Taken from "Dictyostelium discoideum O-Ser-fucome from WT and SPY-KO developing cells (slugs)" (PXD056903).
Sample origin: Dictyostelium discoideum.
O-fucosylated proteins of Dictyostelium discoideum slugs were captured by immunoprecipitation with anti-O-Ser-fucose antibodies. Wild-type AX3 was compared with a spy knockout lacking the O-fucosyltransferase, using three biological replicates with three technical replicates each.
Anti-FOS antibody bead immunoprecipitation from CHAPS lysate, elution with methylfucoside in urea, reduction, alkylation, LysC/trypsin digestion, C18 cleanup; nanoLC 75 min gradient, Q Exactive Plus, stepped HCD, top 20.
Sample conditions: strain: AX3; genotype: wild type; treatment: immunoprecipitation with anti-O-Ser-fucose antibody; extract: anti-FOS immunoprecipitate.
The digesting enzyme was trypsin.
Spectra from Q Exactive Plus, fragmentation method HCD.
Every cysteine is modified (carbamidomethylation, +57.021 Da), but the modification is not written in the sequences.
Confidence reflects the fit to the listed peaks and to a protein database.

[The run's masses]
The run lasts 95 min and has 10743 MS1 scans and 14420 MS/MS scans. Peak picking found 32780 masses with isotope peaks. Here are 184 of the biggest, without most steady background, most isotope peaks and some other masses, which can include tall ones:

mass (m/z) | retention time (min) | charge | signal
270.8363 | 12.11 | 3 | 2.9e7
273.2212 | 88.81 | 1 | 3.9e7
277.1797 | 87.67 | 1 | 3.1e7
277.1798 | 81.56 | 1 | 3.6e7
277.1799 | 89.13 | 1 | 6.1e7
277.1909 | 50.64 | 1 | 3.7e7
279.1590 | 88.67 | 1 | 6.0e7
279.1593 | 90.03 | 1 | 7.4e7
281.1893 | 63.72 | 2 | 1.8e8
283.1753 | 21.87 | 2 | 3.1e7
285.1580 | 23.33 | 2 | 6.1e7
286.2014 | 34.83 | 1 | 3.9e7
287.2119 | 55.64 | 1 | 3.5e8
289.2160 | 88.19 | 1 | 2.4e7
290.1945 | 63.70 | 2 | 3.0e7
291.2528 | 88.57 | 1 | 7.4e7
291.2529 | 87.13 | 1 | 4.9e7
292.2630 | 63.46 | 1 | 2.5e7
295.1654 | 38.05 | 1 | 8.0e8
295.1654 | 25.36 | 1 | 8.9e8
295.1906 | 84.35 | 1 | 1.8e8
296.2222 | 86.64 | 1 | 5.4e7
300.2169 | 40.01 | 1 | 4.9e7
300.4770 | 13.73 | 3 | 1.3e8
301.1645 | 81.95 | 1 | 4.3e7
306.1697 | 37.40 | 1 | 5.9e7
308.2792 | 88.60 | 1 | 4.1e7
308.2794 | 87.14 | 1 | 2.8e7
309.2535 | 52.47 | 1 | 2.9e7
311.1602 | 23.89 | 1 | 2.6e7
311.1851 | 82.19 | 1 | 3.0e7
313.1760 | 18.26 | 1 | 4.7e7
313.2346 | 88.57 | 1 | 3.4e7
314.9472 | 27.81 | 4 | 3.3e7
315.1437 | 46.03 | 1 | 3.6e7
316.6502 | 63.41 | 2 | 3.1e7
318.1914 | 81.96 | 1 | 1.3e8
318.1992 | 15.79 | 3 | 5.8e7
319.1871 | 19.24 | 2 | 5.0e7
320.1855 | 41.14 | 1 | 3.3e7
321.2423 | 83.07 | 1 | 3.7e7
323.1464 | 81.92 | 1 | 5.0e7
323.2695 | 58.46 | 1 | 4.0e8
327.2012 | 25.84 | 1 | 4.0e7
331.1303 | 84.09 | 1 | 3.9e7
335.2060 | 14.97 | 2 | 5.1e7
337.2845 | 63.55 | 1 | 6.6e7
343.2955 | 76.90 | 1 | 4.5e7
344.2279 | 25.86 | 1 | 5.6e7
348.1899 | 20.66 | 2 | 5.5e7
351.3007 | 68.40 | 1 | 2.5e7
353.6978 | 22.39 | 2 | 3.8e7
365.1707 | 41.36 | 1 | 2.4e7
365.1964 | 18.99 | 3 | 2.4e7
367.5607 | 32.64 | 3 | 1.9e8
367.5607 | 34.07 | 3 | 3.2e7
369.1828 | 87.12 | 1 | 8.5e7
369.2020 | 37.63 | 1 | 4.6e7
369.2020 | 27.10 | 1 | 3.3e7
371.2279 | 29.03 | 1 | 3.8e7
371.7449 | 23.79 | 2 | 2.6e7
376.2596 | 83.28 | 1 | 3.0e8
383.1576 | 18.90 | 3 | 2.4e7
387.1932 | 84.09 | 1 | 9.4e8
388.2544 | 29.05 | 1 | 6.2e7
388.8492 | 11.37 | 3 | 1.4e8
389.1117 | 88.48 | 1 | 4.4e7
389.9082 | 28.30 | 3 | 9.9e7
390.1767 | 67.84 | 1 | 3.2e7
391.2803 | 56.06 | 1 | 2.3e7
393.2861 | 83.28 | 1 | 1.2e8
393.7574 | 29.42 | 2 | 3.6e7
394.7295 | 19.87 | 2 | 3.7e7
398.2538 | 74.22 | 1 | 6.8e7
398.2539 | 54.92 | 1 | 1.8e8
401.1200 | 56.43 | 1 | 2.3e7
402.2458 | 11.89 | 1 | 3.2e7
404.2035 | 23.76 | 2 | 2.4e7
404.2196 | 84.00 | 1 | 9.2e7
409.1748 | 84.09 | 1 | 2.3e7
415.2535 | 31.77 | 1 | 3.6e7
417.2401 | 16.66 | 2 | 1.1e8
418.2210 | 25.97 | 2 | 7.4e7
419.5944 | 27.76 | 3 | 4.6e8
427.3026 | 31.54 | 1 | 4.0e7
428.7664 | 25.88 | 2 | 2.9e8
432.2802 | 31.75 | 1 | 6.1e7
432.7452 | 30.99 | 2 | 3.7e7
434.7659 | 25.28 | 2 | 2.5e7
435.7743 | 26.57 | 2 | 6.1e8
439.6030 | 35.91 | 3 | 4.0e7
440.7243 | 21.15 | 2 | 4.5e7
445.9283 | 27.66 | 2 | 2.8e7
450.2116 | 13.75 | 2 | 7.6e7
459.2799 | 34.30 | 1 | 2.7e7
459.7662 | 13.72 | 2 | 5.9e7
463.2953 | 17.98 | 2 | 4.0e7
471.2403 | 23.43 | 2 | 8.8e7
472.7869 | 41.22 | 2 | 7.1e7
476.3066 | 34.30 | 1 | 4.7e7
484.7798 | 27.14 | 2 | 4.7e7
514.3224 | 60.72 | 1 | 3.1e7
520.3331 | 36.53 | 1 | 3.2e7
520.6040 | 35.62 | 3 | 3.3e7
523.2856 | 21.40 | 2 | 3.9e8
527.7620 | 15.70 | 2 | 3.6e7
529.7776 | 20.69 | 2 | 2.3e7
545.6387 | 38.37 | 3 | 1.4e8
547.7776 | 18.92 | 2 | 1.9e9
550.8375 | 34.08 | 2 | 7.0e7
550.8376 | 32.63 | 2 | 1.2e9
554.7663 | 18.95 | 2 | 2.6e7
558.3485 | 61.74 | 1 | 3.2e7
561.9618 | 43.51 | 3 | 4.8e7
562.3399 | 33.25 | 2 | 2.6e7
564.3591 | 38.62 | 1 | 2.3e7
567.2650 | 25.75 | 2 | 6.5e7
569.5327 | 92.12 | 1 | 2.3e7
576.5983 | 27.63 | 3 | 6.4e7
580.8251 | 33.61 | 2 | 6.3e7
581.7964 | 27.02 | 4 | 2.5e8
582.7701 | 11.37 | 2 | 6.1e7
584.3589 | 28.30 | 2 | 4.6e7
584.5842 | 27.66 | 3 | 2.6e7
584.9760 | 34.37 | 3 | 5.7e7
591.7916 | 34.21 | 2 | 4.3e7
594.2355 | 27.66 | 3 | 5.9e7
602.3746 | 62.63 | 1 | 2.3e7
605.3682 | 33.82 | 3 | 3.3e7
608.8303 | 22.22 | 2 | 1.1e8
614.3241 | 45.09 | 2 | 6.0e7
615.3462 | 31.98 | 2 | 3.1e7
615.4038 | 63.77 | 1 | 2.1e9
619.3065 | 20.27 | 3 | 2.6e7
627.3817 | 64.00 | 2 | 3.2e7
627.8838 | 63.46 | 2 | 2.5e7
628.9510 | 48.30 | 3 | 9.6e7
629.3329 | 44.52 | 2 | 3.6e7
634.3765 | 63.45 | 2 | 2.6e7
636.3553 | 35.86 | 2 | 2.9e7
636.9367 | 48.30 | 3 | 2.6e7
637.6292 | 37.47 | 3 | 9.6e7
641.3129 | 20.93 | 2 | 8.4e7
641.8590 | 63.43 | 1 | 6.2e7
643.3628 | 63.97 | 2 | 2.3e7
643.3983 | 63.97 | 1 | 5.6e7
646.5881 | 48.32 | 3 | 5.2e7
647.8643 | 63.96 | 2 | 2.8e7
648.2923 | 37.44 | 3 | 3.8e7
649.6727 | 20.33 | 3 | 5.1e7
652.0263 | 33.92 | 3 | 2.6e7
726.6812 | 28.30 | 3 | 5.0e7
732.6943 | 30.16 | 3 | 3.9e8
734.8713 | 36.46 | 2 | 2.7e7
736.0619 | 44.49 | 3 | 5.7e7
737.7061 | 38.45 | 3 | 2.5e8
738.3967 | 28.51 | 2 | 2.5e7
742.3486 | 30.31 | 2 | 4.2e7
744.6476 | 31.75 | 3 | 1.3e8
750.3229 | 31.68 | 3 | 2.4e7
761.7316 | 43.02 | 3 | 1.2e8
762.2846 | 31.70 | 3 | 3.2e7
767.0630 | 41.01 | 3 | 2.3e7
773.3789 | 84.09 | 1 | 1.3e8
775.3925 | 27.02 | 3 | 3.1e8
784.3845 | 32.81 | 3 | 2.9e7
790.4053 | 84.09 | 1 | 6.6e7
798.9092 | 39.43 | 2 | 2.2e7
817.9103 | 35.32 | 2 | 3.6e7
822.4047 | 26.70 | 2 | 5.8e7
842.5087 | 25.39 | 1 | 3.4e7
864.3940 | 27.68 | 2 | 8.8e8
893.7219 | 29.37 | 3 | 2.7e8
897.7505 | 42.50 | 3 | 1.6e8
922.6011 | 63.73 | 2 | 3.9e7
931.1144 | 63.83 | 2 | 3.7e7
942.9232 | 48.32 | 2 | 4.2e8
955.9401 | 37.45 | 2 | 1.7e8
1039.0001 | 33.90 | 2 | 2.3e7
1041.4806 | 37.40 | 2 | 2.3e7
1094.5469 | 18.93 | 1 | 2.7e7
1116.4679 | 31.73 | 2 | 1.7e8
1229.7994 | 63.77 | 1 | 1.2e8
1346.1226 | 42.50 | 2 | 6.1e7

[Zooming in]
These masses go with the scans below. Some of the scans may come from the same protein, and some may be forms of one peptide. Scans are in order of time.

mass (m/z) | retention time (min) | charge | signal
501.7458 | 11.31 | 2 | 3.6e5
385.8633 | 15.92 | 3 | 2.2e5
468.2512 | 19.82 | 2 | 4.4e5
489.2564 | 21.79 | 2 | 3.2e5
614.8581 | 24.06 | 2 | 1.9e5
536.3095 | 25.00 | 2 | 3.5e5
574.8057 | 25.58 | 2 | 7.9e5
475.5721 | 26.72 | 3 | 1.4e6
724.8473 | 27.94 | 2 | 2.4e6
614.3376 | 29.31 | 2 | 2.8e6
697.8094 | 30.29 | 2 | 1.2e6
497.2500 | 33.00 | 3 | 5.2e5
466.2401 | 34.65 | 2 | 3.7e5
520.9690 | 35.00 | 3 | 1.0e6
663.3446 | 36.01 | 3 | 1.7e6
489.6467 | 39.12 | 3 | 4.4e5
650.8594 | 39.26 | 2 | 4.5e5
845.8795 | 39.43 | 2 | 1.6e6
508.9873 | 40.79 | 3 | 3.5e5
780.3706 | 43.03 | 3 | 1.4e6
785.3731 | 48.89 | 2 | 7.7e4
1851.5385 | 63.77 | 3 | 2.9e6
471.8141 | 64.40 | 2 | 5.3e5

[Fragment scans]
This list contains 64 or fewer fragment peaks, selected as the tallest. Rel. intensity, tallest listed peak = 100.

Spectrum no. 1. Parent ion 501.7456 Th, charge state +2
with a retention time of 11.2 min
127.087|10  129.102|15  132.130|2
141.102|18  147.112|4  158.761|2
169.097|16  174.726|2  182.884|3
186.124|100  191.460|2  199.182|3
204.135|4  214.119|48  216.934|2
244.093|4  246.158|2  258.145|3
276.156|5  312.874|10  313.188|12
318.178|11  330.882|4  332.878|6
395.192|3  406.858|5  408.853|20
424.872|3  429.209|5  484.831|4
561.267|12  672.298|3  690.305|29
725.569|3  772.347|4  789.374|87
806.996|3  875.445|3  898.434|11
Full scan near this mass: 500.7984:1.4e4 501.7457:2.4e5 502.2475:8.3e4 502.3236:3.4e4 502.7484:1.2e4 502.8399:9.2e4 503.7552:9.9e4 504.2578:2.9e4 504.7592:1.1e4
Explained peaks: {"147.112": "y1", "204.135": "y2", "318.178": "y3", "561.267": "y5", "690.305": "y6", "789.374": "y7", "395.192": "y7^2", "214.119": "b2", "313.188": "b3", "129.102": "y1-H2O", "429.209": "y4-H2O", "672.298": "y6-H2O", "772.347": "y7-NH3", "186.124": "a2", "244.093": "int(EN)"}
Rank 1: NVVENENGK (prob. 99%)
Protein: Polyadenylate-binding protein 1-A (pabpc1A, Q54BM2)

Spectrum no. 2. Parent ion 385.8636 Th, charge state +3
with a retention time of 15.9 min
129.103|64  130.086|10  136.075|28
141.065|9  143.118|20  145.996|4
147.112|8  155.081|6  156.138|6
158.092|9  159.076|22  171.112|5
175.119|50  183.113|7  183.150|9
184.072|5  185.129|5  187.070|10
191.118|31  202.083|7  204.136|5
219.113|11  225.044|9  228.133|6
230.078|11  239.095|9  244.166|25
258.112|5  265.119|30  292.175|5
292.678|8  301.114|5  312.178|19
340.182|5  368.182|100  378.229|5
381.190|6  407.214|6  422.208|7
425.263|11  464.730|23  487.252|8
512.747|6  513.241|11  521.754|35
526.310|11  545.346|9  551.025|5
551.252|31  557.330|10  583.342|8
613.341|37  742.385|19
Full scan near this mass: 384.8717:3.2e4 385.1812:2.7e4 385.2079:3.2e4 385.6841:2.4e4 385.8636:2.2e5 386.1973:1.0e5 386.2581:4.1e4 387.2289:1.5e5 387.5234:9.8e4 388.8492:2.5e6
Explained peaks: {"175.119": "y1", "312.178": "y2", "425.263": "y3", "526.310": "y4", "613.341": "y5", "742.385": "y6", "407.214": "y7^2", "464.730": "y8^2", "521.754": "y9^2", "228.133": "b2", "158.092": "y1-NH3", "512.747": "y9-H2O^2", "513.241": "y9-NH3^2", "301.114": "int(NDA)"}
Rank 1: INDAESTIHR (prob. 99%)
Protein: GTPase activating protein homolog 1 (mgp1, Q54GD0)

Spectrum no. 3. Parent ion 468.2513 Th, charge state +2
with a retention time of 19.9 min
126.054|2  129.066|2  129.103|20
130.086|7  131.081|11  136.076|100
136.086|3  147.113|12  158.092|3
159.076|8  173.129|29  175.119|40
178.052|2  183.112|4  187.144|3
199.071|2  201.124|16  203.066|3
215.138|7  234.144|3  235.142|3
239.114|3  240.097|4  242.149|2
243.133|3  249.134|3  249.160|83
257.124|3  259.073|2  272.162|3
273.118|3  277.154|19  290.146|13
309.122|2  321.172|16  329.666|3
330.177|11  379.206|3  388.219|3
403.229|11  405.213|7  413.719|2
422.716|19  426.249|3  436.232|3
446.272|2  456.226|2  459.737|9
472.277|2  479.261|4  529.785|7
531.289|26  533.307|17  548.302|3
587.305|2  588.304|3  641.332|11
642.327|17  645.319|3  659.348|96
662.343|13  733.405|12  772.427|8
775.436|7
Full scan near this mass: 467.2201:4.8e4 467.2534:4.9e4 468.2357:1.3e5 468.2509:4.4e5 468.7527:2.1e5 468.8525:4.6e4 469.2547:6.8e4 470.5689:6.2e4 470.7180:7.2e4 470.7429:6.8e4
Explained peaks: {"175.119": "y1", "290.146": "y2", "403.229": "y3", "531.289": "y4", "659.348": "y5", "330.177": "y5^2", "772.427": "y6", "277.154": "b2", "405.213": "b3", "158.092": "y1-NH3", "273.118": "y2-NH3", "641.332": "y5-H2O", "321.172": "y5-H2O^2", "249.160": "a2", "459.737": "precursor-NH3^2", "242.149": "int(IQ)", "257.124": "int(QQ)", "136.076": "imm(Y)"}
Rank 1: YIQQIDR (prob. 99%)
Protein: Monalysin Pore-forming domain-containing protein (DDB_G0282815, Q54RZ4)

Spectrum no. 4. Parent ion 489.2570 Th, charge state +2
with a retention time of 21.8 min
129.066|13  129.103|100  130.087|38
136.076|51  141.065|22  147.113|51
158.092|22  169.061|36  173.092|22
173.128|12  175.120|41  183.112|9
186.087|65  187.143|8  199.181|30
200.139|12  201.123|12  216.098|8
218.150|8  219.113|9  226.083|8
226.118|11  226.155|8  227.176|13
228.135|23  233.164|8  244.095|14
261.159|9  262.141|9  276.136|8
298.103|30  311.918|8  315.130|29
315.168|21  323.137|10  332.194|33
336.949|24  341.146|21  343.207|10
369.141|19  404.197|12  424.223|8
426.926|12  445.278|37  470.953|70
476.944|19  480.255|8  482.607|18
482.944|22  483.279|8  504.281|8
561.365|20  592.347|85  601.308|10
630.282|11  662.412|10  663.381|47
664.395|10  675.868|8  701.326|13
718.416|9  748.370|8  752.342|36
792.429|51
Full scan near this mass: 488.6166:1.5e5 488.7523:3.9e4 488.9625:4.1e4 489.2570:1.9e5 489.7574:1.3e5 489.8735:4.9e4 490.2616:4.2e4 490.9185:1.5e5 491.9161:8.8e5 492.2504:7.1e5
Explained peaks: {"147.113": "y1", "218.150": "y2", "332.194": "y3", "445.278": "y4", "592.347": "y5", "663.381": "y6", "792.429": "y7", "186.087": "b2", "315.130": "b3", "129.103": "y1-H2O", "130.087": "y1-NH3", "200.139": "y2-H2O", "201.123": "y2-NH3", "315.168": "y3-NH3", "169.061": "b2-NH3", "298.103": "b3-NH3", "369.141": "b4-NH3", "158.092": "a2", "480.255": "precursor-H2O^2", "216.098": "int(NE-CO)", "219.113": "int(AF)", "226.083": "int(NE-H2O)", "228.135": "int(IN)", "233.164": "int(FI-CO)", "244.095": "int(NE)", "261.159": "int(FI)"}
Rank 1: ANEAFINAK (prob. 99%)
Protein: Right handed beta helix domain-containing protein (DDB_G0293802, Q54BA1)

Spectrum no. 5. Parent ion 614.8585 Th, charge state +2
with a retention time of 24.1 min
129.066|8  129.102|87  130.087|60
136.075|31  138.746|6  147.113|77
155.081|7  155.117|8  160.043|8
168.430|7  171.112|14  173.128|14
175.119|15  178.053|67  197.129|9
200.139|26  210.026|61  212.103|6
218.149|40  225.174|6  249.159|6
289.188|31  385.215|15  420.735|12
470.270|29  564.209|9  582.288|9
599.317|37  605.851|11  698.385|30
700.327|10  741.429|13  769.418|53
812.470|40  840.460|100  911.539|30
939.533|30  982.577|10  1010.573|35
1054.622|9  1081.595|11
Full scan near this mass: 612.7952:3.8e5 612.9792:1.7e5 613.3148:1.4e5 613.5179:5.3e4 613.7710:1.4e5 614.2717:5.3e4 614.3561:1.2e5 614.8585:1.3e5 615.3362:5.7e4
Explained peaks: {"147.113": "y1", "218.149": "y2", "289.188": "y3", "470.270": "b4", "599.317": "b5", "698.385": "b6", "769.418": "b7", "385.215": "b7^2", "840.460": "b8", "420.735": "b8^2", "939.533": "b9", "1010.573": "b10", "1081.595": "b11", "129.102": "y1-H2O", "130.087": "y1-NH3", "200.139": "y2-H2O", "582.288": "b5-NH3", "741.429": "a7", "812.470": "a8", "911.539": "a9", "605.851": "precursor-NH3^2", "171.112": "int(VA)"}
Rank 1: RIAEEVAAVAAK picked at isotope +1 (prob. 99%)
Protein: Elongation factor 1 beta central acidic region eukaryote domain-containing protein (DDB_G0270864, Q55E22)

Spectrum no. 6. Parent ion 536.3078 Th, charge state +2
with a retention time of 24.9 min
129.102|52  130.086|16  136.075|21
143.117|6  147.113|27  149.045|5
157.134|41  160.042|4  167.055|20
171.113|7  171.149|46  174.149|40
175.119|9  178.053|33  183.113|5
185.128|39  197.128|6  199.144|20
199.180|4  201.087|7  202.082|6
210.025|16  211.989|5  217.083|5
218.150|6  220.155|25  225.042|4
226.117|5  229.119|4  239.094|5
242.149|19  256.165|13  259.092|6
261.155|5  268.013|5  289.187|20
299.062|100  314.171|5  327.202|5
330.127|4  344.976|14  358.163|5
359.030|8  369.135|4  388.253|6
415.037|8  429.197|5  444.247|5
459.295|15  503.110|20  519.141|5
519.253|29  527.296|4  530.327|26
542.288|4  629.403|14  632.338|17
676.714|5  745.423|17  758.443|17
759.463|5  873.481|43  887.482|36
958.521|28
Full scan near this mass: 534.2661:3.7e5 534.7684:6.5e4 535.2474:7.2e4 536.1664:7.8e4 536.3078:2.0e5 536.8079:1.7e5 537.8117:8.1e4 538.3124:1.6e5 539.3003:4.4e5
Explained peaks: {"147.113": "y1", "218.150": "y2", "289.187": "y3", "388.253": "y4", "459.295": "y5", "530.327": "y6", "629.403": "y7", "758.443": "y8", "887.482": "y9", "444.247": "y9^2", "958.521": "y10", "185.128": "b2", "314.171": "b3", "542.288": "b5", "129.102": "y1-H2O", "130.086": "y1-NH3", "157.134": "a2", "527.296": "precursor-H2O^2", "242.149": "int(VAA)", "358.163": "int(EEV)", "429.197": "int(AEEV)"}
Rank 1: IAEEVAAVAAK (prob. 99%)
Protein: Elongation factor 1 beta central acidic region eukaryote domain-containing protein (DDB_G0270864, Q55E22)

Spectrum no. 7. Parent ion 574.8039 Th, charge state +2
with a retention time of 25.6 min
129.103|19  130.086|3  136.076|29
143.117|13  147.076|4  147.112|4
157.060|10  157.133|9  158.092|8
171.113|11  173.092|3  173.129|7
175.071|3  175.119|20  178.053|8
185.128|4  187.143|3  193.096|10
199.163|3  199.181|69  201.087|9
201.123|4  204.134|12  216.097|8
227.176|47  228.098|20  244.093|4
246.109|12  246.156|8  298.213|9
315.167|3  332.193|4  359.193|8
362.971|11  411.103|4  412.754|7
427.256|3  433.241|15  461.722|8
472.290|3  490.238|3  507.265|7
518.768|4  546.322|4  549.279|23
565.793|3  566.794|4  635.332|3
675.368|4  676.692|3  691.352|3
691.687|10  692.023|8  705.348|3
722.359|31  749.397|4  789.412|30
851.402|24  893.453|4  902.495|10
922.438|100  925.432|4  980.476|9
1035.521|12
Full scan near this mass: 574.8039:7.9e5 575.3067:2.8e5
Explained peaks: {"175.119": "y1", "246.156": "y2", "507.265": "y4", "635.332": "y5", "722.359": "y6", "851.402": "y7", "922.438": "y8", "461.722": "y8^2", "1035.521": "y9", "227.176": "b2", "298.213": "b3", "427.256": "b4", "158.092": "y1-NH3", "490.238": "y4-NH3", "199.181": "a2", "157.133": "int(LA-CO)", "173.092": "int(AE-CO)", "185.128": "int(LA)", "201.087": "int(AE)", "216.097": "int(SQ)"}
Rank 1: ILAESQNFAR (prob. 98%)
Protein: Cytosol aminopeptidase (lap, Q5V9F0)
Probably mixed in: SSAINELTQGK (2+, m/z 574.30): y1 147.112, b2 175.071, y2 204.134, b3 246.109, y3 332.193, b4 359.193, y4 433.241, y5 546.322, y6 675.368, y7 789.412, y8 902.495

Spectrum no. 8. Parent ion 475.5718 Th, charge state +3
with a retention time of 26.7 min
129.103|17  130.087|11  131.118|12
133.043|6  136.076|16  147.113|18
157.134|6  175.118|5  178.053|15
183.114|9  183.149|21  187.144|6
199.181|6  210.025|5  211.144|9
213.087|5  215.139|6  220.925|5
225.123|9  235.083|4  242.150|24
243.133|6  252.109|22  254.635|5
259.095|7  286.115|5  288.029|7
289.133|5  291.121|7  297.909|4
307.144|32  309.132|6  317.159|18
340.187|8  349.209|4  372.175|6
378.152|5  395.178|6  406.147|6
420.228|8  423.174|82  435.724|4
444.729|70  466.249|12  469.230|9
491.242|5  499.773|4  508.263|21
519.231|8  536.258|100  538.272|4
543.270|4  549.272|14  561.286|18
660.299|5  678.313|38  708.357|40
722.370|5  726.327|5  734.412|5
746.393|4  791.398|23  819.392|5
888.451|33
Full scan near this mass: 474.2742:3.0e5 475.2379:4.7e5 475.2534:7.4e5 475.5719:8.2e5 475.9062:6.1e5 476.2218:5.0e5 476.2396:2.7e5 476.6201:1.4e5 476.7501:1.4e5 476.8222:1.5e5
Explained peaks: {"147.113": "y1", "307.144": "y2", "420.228": "y3", "549.272": "y4", "678.313": "y5", "791.398": "y6", "888.451": "y7", "444.729": "y7^2", "252.109": "b2", "309.132": "b3", "423.174": "b4", "536.258": "b5", "317.159": "b6^2", "746.393": "b7", "129.103": "y1-H2O", "130.087": "y1-NH3", "289.133": "y2-H2O", "660.299": "y5-H2O", "435.724": "y7-H2O^2", "235.083": "b2-NH3", "291.121": "b3-H2O", "406.147": "b4-NH3", "519.231": "b5-NH3", "395.178": "a4", "508.263": "a5", "469.230": "precursor-H2O^3", "183.149": "int(IP-CO)", "211.144": "int(IP)", "215.139": "int(LE-CO)", "225.123": "int(LE-H2O)", "243.133": "int(LE)", "259.095": "int(EE)", "286.115": "int(NGN)", "340.187": "int(PLE)", "372.175": "int(LEE)", "133.043": "imm(C(cam))"}
Rank 1: HNGNIPLEEICK picked at isotope +1 (prob. 99%)
Protein: Large ribosomal subunit protein uL11 (rpl12, Q54J50)

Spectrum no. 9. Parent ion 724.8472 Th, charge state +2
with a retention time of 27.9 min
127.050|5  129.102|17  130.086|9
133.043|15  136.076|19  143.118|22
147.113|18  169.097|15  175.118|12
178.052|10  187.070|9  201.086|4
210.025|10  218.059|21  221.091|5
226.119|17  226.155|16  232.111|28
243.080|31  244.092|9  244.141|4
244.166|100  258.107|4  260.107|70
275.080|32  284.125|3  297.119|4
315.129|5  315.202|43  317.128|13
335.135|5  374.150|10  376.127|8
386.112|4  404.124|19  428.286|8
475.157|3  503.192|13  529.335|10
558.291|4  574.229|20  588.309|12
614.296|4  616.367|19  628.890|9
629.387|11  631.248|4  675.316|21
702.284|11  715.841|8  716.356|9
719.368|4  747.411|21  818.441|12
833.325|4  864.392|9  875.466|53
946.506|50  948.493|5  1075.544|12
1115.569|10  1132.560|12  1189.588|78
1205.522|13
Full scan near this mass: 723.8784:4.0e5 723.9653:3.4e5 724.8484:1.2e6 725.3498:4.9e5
Explained peaks: {"147.113": "y1", "244.166": "y2", "315.202": "y3", "428.286": "y4", "529.335": "y5", "616.367": "y6", "747.411": "y7", "818.441": "y8", "875.466": "y9", "946.506": "y10", "1075.544": "y11", "1132.560": "y12", "1189.588": "y13", "675.316": "y14^2", "260.107": "b2", "317.128": "b3", "374.150": "b4", "503.192": "b5", "574.229": "b6", "631.248": "b7", "702.284": "b8", "833.325": "b9", "1205.522": "b13", "129.102": "y1-H2O", "130.086": "y1-NH3", "226.155": "y2-H2O", "232.111": "a2", "715.841": "precursor-H2O^2", "169.097": "int(AP)", "187.070": "int(GE)", "201.086": "int(EA)", "218.059": "int(CG)", "244.092": "int(GGE)", "258.107": "int(GEA)", "275.080": "int(CGG)", "315.129": "int(GGEA)", "404.124": "int(CGGE)", "133.043": "imm(C(cam))"}
Rank 1: VCGGEAGAMSTLAPK (prob. 99%)
Protein: Large ribosomal subunit protein uL11 (rpl12, Q54J50)

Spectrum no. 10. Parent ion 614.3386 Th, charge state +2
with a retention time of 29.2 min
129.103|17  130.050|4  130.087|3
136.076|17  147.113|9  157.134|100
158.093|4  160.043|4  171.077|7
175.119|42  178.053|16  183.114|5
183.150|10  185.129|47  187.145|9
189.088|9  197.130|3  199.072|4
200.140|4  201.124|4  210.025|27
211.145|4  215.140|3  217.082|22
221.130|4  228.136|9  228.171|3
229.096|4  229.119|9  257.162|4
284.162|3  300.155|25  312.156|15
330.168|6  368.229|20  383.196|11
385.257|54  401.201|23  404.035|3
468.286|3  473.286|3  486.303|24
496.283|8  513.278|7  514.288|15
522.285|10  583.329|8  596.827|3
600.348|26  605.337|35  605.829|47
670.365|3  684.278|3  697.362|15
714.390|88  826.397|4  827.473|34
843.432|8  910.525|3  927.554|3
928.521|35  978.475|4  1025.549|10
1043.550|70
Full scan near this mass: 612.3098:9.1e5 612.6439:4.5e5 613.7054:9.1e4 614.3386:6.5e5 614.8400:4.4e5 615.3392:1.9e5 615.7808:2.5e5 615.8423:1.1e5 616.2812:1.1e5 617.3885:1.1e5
Explained peaks: {"175.119": "y1", "385.257": "y3", "486.303": "y4", "600.348": "y5", "714.390": "y6", "827.473": "y7", "928.521": "y8", "1043.550": "y9", "185.129": "b2", "300.155": "b3", "401.201": "b4", "514.288": "b5", "158.093": "y1-NH3", "368.229": "y3-NH3", "697.362": "y6-NH3", "1025.549": "y9-H2O", "513.278": "y9-H2O^2", "383.196": "b4-H2O", "496.283": "b5-H2O", "826.397": "b8-NH3", "157.134": "a2", "605.337": "precursor-H2O^2", "605.829": "precursor-NH3^2", "183.150": "int(PI-CO)", "187.145": "int(TL-CO)", "189.088": "int(DT-CO)", "197.130": "int(TL-H2O)", "199.072": "int(DT-H2O)", "200.140": "int(LN-CO)", "201.124": "int(LD-CO)", "211.145": "int(PI)", "215.140": "int(TL)", "217.082": "int(DT)", "228.136": "int(LN)", "229.096": "int(NN)", "229.119": "int(LD)", "312.156": "int(LDT-H2O)", "330.168": "int(LDT)"}
Rank 1: ALDTLNNTPIR (prob. 99%)
Protein: Polyadenylate-binding protein 1-A (pabpc1A, Q54BM2)

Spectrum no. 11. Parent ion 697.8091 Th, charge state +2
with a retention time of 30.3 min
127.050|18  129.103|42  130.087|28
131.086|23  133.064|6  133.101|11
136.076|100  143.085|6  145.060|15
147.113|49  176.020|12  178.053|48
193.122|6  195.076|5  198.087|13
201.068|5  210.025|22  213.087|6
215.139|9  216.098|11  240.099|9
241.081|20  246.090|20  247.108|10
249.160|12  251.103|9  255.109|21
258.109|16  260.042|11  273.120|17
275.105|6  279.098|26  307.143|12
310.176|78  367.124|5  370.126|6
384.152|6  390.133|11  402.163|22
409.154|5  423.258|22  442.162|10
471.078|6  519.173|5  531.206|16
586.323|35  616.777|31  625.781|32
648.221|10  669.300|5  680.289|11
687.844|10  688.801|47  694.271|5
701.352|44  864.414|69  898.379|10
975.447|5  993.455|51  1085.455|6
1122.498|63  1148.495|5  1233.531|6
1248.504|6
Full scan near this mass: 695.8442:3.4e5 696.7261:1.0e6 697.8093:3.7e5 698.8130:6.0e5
Explained peaks: {"147.113": "y1", "310.176": "y2", "423.258": "y3", "586.323": "y4", "701.352": "y5", "864.414": "y6", "993.455": "y7", "1122.498": "y8", "625.781": "y9^2", "669.300": "y10^2", "145.060": "b2", "273.120": "b3", "402.163": "b4", "531.206": "b5", "694.271": "b6", "1085.455": "b9", "1248.504": "b10", "129.103": "y1-H2O", "130.087": "y1-NH3", "975.447": "y7-H2O", "1233.531": "y9-NH3", "616.777": "y9-H2O^2", "127.050": "b2-H2O", "255.109": "b3-H2O", "384.152": "b4-H2O", "688.801": "precursor-H2O^2", "198.087": "int(SQ-H2O)", "216.098": "int(SQ)", "240.099": "int(QE-H2O)", "251.103": "int(YD-CO)", "258.109": "int(QE)", "279.098": "int(YD)", "442.162": "int(YDY)", "136.076": "imm(Y)"}
Rank 1: GSQEEYDYLYK (prob. 99%)
Protein: Ras-related protein Rab-11A (rab11A, P36412)

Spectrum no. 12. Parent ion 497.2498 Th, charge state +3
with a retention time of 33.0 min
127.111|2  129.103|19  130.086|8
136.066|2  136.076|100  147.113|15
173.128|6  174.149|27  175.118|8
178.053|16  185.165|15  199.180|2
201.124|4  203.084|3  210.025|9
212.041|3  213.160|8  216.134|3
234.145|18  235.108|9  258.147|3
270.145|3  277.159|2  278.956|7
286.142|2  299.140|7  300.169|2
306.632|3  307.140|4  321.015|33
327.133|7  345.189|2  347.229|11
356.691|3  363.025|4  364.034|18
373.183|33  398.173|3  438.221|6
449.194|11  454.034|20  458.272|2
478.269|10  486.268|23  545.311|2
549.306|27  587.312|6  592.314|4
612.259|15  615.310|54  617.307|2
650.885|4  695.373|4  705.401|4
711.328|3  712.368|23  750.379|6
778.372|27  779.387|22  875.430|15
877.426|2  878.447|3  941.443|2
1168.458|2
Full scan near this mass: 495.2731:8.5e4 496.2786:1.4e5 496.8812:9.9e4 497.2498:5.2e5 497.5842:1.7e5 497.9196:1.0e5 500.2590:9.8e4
Explained peaks: {"147.113": "y1", "234.145": "y2", "347.229": "y3", "478.269": "y4", "549.306": "y5", "712.368": "y6", "356.691": "y6^2", "875.430": "y7", "438.221": "y7^2", "373.183": "b3", "486.268": "b4", "615.310": "b5", "778.372": "b6", "941.443": "b7", "129.103": "y1-H2O", "130.086": "y1-NH3", "216.134": "y2-H2O", "345.189": "a3", "458.272": "a4", "587.312": "a5", "750.379": "a6", "173.128": "int(LS-CO)", "201.124": "int(LS)", "203.084": "int(AM)", "235.108": "int(YA)", "299.140": "int(YY-CO)", "327.133": "int(YY)", "398.173": "int(YYA)", "136.076": "imm(Y)"}
Rank 1: RSEIEYYAMLSK (prob. 99%)
Protein: Large ribosomal subunit protein eL30 (rpl30, Q55BS9)

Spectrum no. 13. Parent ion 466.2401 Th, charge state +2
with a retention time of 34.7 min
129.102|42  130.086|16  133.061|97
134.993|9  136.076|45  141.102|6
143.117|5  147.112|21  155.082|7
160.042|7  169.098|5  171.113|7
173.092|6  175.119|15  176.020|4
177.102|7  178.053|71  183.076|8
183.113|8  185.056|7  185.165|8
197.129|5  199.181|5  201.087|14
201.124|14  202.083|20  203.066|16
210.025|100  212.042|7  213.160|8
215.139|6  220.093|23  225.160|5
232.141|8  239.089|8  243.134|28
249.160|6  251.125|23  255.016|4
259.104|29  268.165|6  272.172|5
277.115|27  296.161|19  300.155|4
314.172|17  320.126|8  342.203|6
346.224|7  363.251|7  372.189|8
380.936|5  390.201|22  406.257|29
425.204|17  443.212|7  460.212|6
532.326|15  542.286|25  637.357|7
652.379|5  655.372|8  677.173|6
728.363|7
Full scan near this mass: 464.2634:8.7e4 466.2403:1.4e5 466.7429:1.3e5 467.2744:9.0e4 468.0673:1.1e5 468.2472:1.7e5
Explained peaks: {"133.061": "y1", "220.093": "y2", "277.115": "y3", "390.201": "y4", "201.087": "b2", "314.172": "b3", "443.212": "b4", "542.286": "b5", "655.372": "b6", "202.083": "y2-H2O", "203.066": "y2-NH3", "259.104": "y3-H2O", "372.189": "y4-H2O", "183.076": "b2-H2O", "296.161": "b3-H2O", "425.204": "b4-H2O", "637.357": "b6-H2O", "173.092": "a2", "342.203": "int(LEV)"}
Rank 1: EALEVLGSN (prob. 99%)
Protein: Polyadenylate-binding protein 1-A (pabpc1A, Q54BM2)

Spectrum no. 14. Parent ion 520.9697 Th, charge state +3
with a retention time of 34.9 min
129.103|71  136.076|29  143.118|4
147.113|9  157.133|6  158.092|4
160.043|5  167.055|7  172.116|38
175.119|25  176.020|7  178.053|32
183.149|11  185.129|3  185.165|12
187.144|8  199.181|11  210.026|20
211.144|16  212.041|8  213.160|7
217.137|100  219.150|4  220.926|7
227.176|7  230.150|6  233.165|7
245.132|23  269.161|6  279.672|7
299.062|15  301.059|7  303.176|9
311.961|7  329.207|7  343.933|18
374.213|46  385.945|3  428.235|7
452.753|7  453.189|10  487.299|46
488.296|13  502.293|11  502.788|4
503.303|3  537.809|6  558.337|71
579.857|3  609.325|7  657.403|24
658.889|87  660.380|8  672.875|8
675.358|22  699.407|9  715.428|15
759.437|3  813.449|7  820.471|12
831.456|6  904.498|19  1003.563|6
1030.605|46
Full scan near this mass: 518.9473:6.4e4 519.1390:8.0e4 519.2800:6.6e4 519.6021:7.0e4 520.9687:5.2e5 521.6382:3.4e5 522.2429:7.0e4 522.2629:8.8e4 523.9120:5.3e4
Explained peaks: {"175.119": "y1", "303.176": "y2", "374.213": "y3", "487.299": "y4", "558.337": "y5", "279.672": "y5^2", "657.403": "y6", "329.207": "y6^2", "820.471": "y7", "1030.605": "y9", "579.857": "y10^2", "658.889": "y12^2", "715.428": "y13^2", "245.132": "b2", "904.498": "b8", "452.753": "b8^2", "1003.563": "b9", "502.293": "b9^2", "537.809": "b10^2", "158.092": "y1-NH3", "217.137": "a2", "157.133": "int(AL-CO)", "183.149": "int(PL-CO)", "185.129": "int(AL)", "211.144": "int(PL)", "230.150": "int(TK)", "136.076": "imm(Y)"}
Rank 1: MIGTKPLYVALAQR (prob. 99%)
Protein: Polyadenylate-binding protein 1-A (pabpc1A, Q54BM2)

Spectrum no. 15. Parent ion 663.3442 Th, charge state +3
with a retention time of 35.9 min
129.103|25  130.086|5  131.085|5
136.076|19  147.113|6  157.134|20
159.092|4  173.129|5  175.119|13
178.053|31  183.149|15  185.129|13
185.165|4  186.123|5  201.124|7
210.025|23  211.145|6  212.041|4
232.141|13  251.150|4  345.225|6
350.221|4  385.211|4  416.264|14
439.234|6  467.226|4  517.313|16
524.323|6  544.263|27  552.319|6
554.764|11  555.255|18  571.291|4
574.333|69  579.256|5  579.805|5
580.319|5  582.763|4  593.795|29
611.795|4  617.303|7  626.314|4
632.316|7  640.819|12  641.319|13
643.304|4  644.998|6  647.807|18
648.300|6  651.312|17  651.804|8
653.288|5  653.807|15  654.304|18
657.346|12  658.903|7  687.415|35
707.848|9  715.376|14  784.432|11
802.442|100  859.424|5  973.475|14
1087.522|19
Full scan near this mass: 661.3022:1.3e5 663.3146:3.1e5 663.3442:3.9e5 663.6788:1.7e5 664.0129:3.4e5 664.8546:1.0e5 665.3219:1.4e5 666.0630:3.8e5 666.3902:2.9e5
Explained peaks: {"175.119": "y1", "232.141": "y2", "345.225": "y3", "416.264": "y4", "517.313": "y5", "574.333": "y6", "687.415": "y7", "802.442": "y8", "439.234": "b4", "552.319": "b5", "715.376": "b6", "859.424": "b8", "973.475": "b9", "1087.522": "b10", "544.263": "b10^2", "593.795": "b11^2", "651.312": "b12^2", "707.848": "b13^2", "784.432": "y8-H2O", "524.323": "a5", "657.346": "precursor-H2O^3", "157.134": "int(AL-CO)", "173.129": "int(TV-CO)", "185.129": "int(AL)", "201.124": "int(TV)", "251.150": "int(HL)", "350.221": "int(VHL)", "385.211": "int(VDLG)", "136.076": "imm(Y)"}
Rank 1: TTVHLYSGNNVDLGTALGR (prob. 99%)
Protein: Large ribosomal subunit protein eL30 (rpl30, Q55BS9)

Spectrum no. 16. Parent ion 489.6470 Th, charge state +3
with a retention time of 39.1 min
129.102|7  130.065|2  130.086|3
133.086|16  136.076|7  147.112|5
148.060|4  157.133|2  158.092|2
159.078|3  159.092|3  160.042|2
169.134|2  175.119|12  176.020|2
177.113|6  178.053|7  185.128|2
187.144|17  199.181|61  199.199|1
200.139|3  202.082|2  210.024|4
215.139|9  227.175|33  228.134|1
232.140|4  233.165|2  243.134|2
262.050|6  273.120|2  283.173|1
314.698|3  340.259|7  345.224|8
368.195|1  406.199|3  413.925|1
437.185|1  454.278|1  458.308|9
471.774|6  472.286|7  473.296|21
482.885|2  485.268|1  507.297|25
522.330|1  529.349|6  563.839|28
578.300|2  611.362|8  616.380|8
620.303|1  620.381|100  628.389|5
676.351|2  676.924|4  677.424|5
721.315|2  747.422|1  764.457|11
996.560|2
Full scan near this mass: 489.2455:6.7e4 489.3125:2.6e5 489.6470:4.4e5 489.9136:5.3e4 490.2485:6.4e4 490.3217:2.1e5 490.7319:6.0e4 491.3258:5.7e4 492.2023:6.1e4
Explained peaks: {"175.119": "y1", "628.389": "y5", "314.698": "y5^2", "471.774": "y8^2", "507.297": "y9^2", "563.839": "y10^2", "620.381": "y11^2", "413.925": "y11^3", "676.924": "y12^2", "227.175": "b2", "340.259": "b3", "158.092": "y1-NH3", "611.362": "y5-NH3", "996.560": "y9-NH3", "199.181": "a2", "157.133": "int(LA-CO)", "159.078": "int(AS)", "185.128": "int(LA)", "200.139": "int(NL-CO)", "202.082": "int(SN)", "228.134": "int(NL)", "273.120": "int(ASN)", "454.278": "int(PSIR)", "677.424": "y12^2 13C"}
Rank 1: LILLASNLPSIRR picked at isotope +1 (prob. 99%)
Protein: Large ribosomal subunit protein eL30 (rpl30, Q55BS9)

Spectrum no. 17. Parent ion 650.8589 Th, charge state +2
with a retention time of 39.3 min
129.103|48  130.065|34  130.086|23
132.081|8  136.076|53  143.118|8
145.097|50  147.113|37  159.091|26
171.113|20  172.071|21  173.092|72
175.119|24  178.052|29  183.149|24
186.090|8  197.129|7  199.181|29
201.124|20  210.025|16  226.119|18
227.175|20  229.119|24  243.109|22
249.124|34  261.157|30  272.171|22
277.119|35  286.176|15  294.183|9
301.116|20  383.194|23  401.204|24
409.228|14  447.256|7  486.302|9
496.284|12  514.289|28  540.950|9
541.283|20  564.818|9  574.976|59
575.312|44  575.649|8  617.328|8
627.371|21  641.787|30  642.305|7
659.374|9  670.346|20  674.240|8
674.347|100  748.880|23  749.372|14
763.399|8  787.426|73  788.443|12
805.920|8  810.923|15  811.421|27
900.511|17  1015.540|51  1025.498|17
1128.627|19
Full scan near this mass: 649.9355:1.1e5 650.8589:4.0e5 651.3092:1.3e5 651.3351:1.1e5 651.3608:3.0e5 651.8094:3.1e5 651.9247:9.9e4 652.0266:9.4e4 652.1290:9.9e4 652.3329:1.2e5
Explained peaks: {"147.113": "y1", "261.157": "y2", "617.328": "y5", "674.347": "y6", "787.426": "y7", "900.511": "y8", "1015.540": "y9", "1128.627": "y10", "564.818": "y10^2", "173.092": "b2", "286.176": "b3", "401.204": "b4", "514.289": "b5", "627.371": "b6", "129.103": "y1-H2O", "130.086": "y1-NH3", "383.194": "b4-H2O", "145.097": "a2", "301.116": "int(GDQ)"}
Rank 1: TAIDLLGDQLNK (prob. 99%)
Protein: Uncharacterized protein (DDB_G0291896, Q54DZ8)

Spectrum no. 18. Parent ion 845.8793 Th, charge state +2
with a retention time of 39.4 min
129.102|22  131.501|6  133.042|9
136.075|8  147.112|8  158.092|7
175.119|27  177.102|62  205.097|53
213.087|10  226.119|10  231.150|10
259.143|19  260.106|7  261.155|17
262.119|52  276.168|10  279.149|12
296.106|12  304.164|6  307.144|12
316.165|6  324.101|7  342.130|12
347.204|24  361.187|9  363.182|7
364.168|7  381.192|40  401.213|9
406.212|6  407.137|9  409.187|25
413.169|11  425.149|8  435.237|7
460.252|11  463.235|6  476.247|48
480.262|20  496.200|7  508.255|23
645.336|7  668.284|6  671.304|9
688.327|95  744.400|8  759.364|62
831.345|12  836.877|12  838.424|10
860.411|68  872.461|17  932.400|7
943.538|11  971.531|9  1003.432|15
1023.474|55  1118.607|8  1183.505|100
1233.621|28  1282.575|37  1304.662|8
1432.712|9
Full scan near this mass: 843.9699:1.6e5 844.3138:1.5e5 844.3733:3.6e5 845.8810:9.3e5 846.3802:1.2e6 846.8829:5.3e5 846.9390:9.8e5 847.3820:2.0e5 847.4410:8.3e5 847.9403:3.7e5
Explained peaks: {"175.119": "y1", "276.168": "y2", "347.204": "y3", "476.247": "y4", "688.327": "y6", "759.364": "y7", "860.411": "y8", "1023.474": "y9", "1183.505": "y10", "1282.575": "y11", "205.097": "b2", "262.119": "b3", "409.187": "b4", "508.255": "b5", "668.284": "b6", "831.345": "b7", "932.400": "b8", "1003.432": "b9", "158.092": "y1-NH3", "259.143": "y2-NH3", "671.304": "y6-NH3", "177.102": "a2", "381.192": "a4", "480.262": "a5", "836.877": "precursor-H2O^2", "213.087": "int(PD)", "260.106": "int(VC)", "296.106": "int(CY-CO)", "304.164": "int(GFV)", "324.101": "int(CY)", "342.130": "int(PDE)", "407.137": "int(CYT-H2O)", "413.169": "int(APDE)", "425.149": "int(CYT)", "133.042": "imm(C(cam))", "136.075": "imm(Y)"}
Rank 1: GFGFVCYTAPDEATR (prob. 99%)
Protein: Polyadenylate-binding protein 1-A (pabpc1A, Q54BM2)

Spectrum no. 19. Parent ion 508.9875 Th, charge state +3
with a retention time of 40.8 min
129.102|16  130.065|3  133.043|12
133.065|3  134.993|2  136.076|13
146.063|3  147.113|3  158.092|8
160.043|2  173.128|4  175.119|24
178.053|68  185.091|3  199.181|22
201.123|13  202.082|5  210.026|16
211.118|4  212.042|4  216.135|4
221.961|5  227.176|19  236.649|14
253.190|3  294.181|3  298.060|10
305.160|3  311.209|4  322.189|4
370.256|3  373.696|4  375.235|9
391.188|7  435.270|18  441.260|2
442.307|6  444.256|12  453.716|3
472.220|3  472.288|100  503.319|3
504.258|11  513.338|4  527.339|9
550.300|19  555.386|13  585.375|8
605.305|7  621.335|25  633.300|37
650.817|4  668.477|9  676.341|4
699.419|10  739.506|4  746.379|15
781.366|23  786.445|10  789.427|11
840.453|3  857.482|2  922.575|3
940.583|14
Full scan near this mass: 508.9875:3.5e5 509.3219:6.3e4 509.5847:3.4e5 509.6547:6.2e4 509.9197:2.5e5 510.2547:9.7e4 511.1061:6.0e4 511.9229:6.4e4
Explained peaks: {"175.119": "y1", "375.235": "y3", "472.288": "y4", "236.649": "y4^2", "585.375": "y5", "699.419": "y6", "786.445": "y7", "857.482": "y8", "216.135": "b2", "442.307": "b4", "555.386": "b5", "668.477": "b6", "739.506": "b7", "370.256": "b7^2", "940.583": "b9", "527.339": "b10^2", "158.092": "y1-NH3", "840.453": "y8-NH3", "311.209": "b3-H2O", "922.575": "b9-H2O", "503.319": "precursor-NH3^3"}
Rank 1: SKLILLASNLPSIR (prob. 99%)
Protein: Large ribosomal subunit protein eL30 (rpl30, Q55BS9)

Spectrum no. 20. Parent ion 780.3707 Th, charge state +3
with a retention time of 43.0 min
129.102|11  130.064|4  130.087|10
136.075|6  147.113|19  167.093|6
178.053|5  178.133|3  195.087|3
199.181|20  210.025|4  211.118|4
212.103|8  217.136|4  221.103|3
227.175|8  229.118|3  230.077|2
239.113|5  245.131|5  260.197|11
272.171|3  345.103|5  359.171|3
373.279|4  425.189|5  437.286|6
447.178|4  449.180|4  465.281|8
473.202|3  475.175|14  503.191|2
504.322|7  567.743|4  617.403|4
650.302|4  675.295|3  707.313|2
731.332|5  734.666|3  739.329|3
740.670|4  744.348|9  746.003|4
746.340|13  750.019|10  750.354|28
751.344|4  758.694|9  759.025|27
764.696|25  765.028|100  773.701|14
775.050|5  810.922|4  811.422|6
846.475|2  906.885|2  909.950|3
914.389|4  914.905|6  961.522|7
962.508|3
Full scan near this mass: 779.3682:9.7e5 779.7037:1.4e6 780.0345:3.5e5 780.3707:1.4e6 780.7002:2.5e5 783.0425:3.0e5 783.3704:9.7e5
Explained peaks: no assignments
Rank 1: no peptide assigned

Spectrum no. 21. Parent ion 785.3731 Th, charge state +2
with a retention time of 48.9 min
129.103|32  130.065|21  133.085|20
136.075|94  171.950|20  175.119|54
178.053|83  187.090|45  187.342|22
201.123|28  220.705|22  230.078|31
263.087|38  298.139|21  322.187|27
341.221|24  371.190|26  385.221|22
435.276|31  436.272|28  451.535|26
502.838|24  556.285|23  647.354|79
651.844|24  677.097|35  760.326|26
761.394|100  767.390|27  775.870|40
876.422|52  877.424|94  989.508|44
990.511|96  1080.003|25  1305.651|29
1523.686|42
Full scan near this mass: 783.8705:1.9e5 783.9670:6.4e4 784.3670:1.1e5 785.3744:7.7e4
Explained peaks: {"175.119": "y1", "322.187": "y2", "435.276": "y3", "647.354": "y5", "761.394": "y6", "876.422": "y7", "989.508": "y8", "263.087": "b2", "877.424": "y7 13C", "990.511": "y8 13C"}
Rank 1: MMDSLLDNPDIFR picked at isotope +3 (prob. 99%)
Protein: Ubiquilin (ubqln, Q9NIF3)

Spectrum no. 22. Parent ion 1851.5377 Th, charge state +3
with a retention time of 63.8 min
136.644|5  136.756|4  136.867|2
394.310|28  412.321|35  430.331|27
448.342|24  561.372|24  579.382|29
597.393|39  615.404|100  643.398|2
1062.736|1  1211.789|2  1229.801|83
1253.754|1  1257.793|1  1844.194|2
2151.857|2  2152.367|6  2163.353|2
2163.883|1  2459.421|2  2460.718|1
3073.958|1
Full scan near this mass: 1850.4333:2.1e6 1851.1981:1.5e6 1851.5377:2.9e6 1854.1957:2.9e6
Explained peaks: no assignments
Rank 1: no reliable match

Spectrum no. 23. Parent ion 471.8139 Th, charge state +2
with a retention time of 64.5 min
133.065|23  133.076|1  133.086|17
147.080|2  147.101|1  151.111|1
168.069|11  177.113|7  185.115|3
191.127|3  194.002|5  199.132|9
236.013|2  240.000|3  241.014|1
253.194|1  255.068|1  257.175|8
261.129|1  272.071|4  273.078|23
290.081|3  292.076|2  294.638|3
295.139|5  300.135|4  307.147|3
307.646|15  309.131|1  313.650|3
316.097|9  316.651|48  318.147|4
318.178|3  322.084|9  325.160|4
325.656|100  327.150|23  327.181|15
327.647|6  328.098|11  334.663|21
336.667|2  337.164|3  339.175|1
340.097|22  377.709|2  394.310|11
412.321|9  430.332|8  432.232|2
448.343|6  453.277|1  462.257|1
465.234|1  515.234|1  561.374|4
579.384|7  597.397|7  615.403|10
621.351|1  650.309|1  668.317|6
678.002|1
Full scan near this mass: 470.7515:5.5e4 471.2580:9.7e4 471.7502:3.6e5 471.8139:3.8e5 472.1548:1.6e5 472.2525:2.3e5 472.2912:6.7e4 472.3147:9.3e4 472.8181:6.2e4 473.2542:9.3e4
Explained peaks: no assignments
Rank 1: no peptide assigned

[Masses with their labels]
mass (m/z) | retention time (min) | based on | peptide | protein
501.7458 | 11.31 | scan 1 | NVVENENGK | pabpc1A
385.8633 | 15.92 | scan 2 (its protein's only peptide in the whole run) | INDAESTIHR | mgp1 (rests on one peptide)
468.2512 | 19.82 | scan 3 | YIQQIDR | Monalysin Pore-forming domain-containing protein (Q54RZ4)
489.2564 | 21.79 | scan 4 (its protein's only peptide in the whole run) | ANEAFINAK | Right handed beta helix domain-containing protein (Q54BA1) (rests on one peptide)
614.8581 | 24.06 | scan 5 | RIAEEVAAVAAK picked at isotope +1 | Elongation factor 1 beta central acidic region eukaryote domain-containing protein (Q55E22)
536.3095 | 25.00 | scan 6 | IAEEVAAVAAK | Elongation factor 1 beta central acidic region eukaryote domain-containing protein (Q55E22)
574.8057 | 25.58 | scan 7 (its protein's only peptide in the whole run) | ILAESQNFAR | lap (rests on one peptide)
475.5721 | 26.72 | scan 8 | HNGNIPLEEICK picked at isotope +1 | rpl12
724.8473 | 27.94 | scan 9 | VCGGEAGAMSTLAPK | rpl12
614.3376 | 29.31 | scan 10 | ALDTLNNTPIR | pabpc1A
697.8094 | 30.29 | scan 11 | GSQEEYDYLYK | rab11A
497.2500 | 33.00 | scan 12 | RSEIEYYAMLSK | rpl30
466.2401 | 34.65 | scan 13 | EALEVLGSN | pabpc1A
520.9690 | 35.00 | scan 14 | MIGTKPLYVALAQR | pabpc1A
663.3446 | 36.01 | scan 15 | TTVHLYSGNNVDLGTALGR | rpl30
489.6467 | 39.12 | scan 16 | LILLASNLPSIRR picked at isotope +1 | rpl30
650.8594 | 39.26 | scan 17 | TAIDLLGDQLNK | Uncharacterized protein (Q54DZ8)
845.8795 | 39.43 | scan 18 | GFGFVCYTAPDEATR | pabpc1A
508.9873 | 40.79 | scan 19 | SKLILLASNLPSIR | rpl30
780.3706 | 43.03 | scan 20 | no label | -
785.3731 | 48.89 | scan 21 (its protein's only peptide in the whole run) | MMDSLLDNPDIFR picked at isotope +3 | ubqln (rests on one peptide)
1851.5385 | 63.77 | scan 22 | no label | -
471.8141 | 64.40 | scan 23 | no label | -

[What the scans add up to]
- Scans 1, 10, 13, 14 and 18: 5 peptides of Polyadenylate-binding protein 1-A (pabpc1A, Q54BM2). These scans cover residues 67-77, 243-251, 326-340, 349-362 and 557-565 of its 565 residues.
- Scans 5 and 6: 2 peptides of Elongation factor 1 beta central acidic region eukaryote domain-containing protein (DDB_G0270864, Q55E22). These scans cover residues 762-773 of its 963 residues.
- Scans 8 and 9: 2 peptides of Large ribosomal subunit protein uL11 (rpl12, Q54J50). These scans cover residues 17-31 and 100-111 of its 166 residues.
- Scans 12, 15, 16 and 19: 4 peptides of Large ribosomal subunit protein eL30 (rpl30, Q55BS9). These scans cover residues 43-87 of its 112 residues.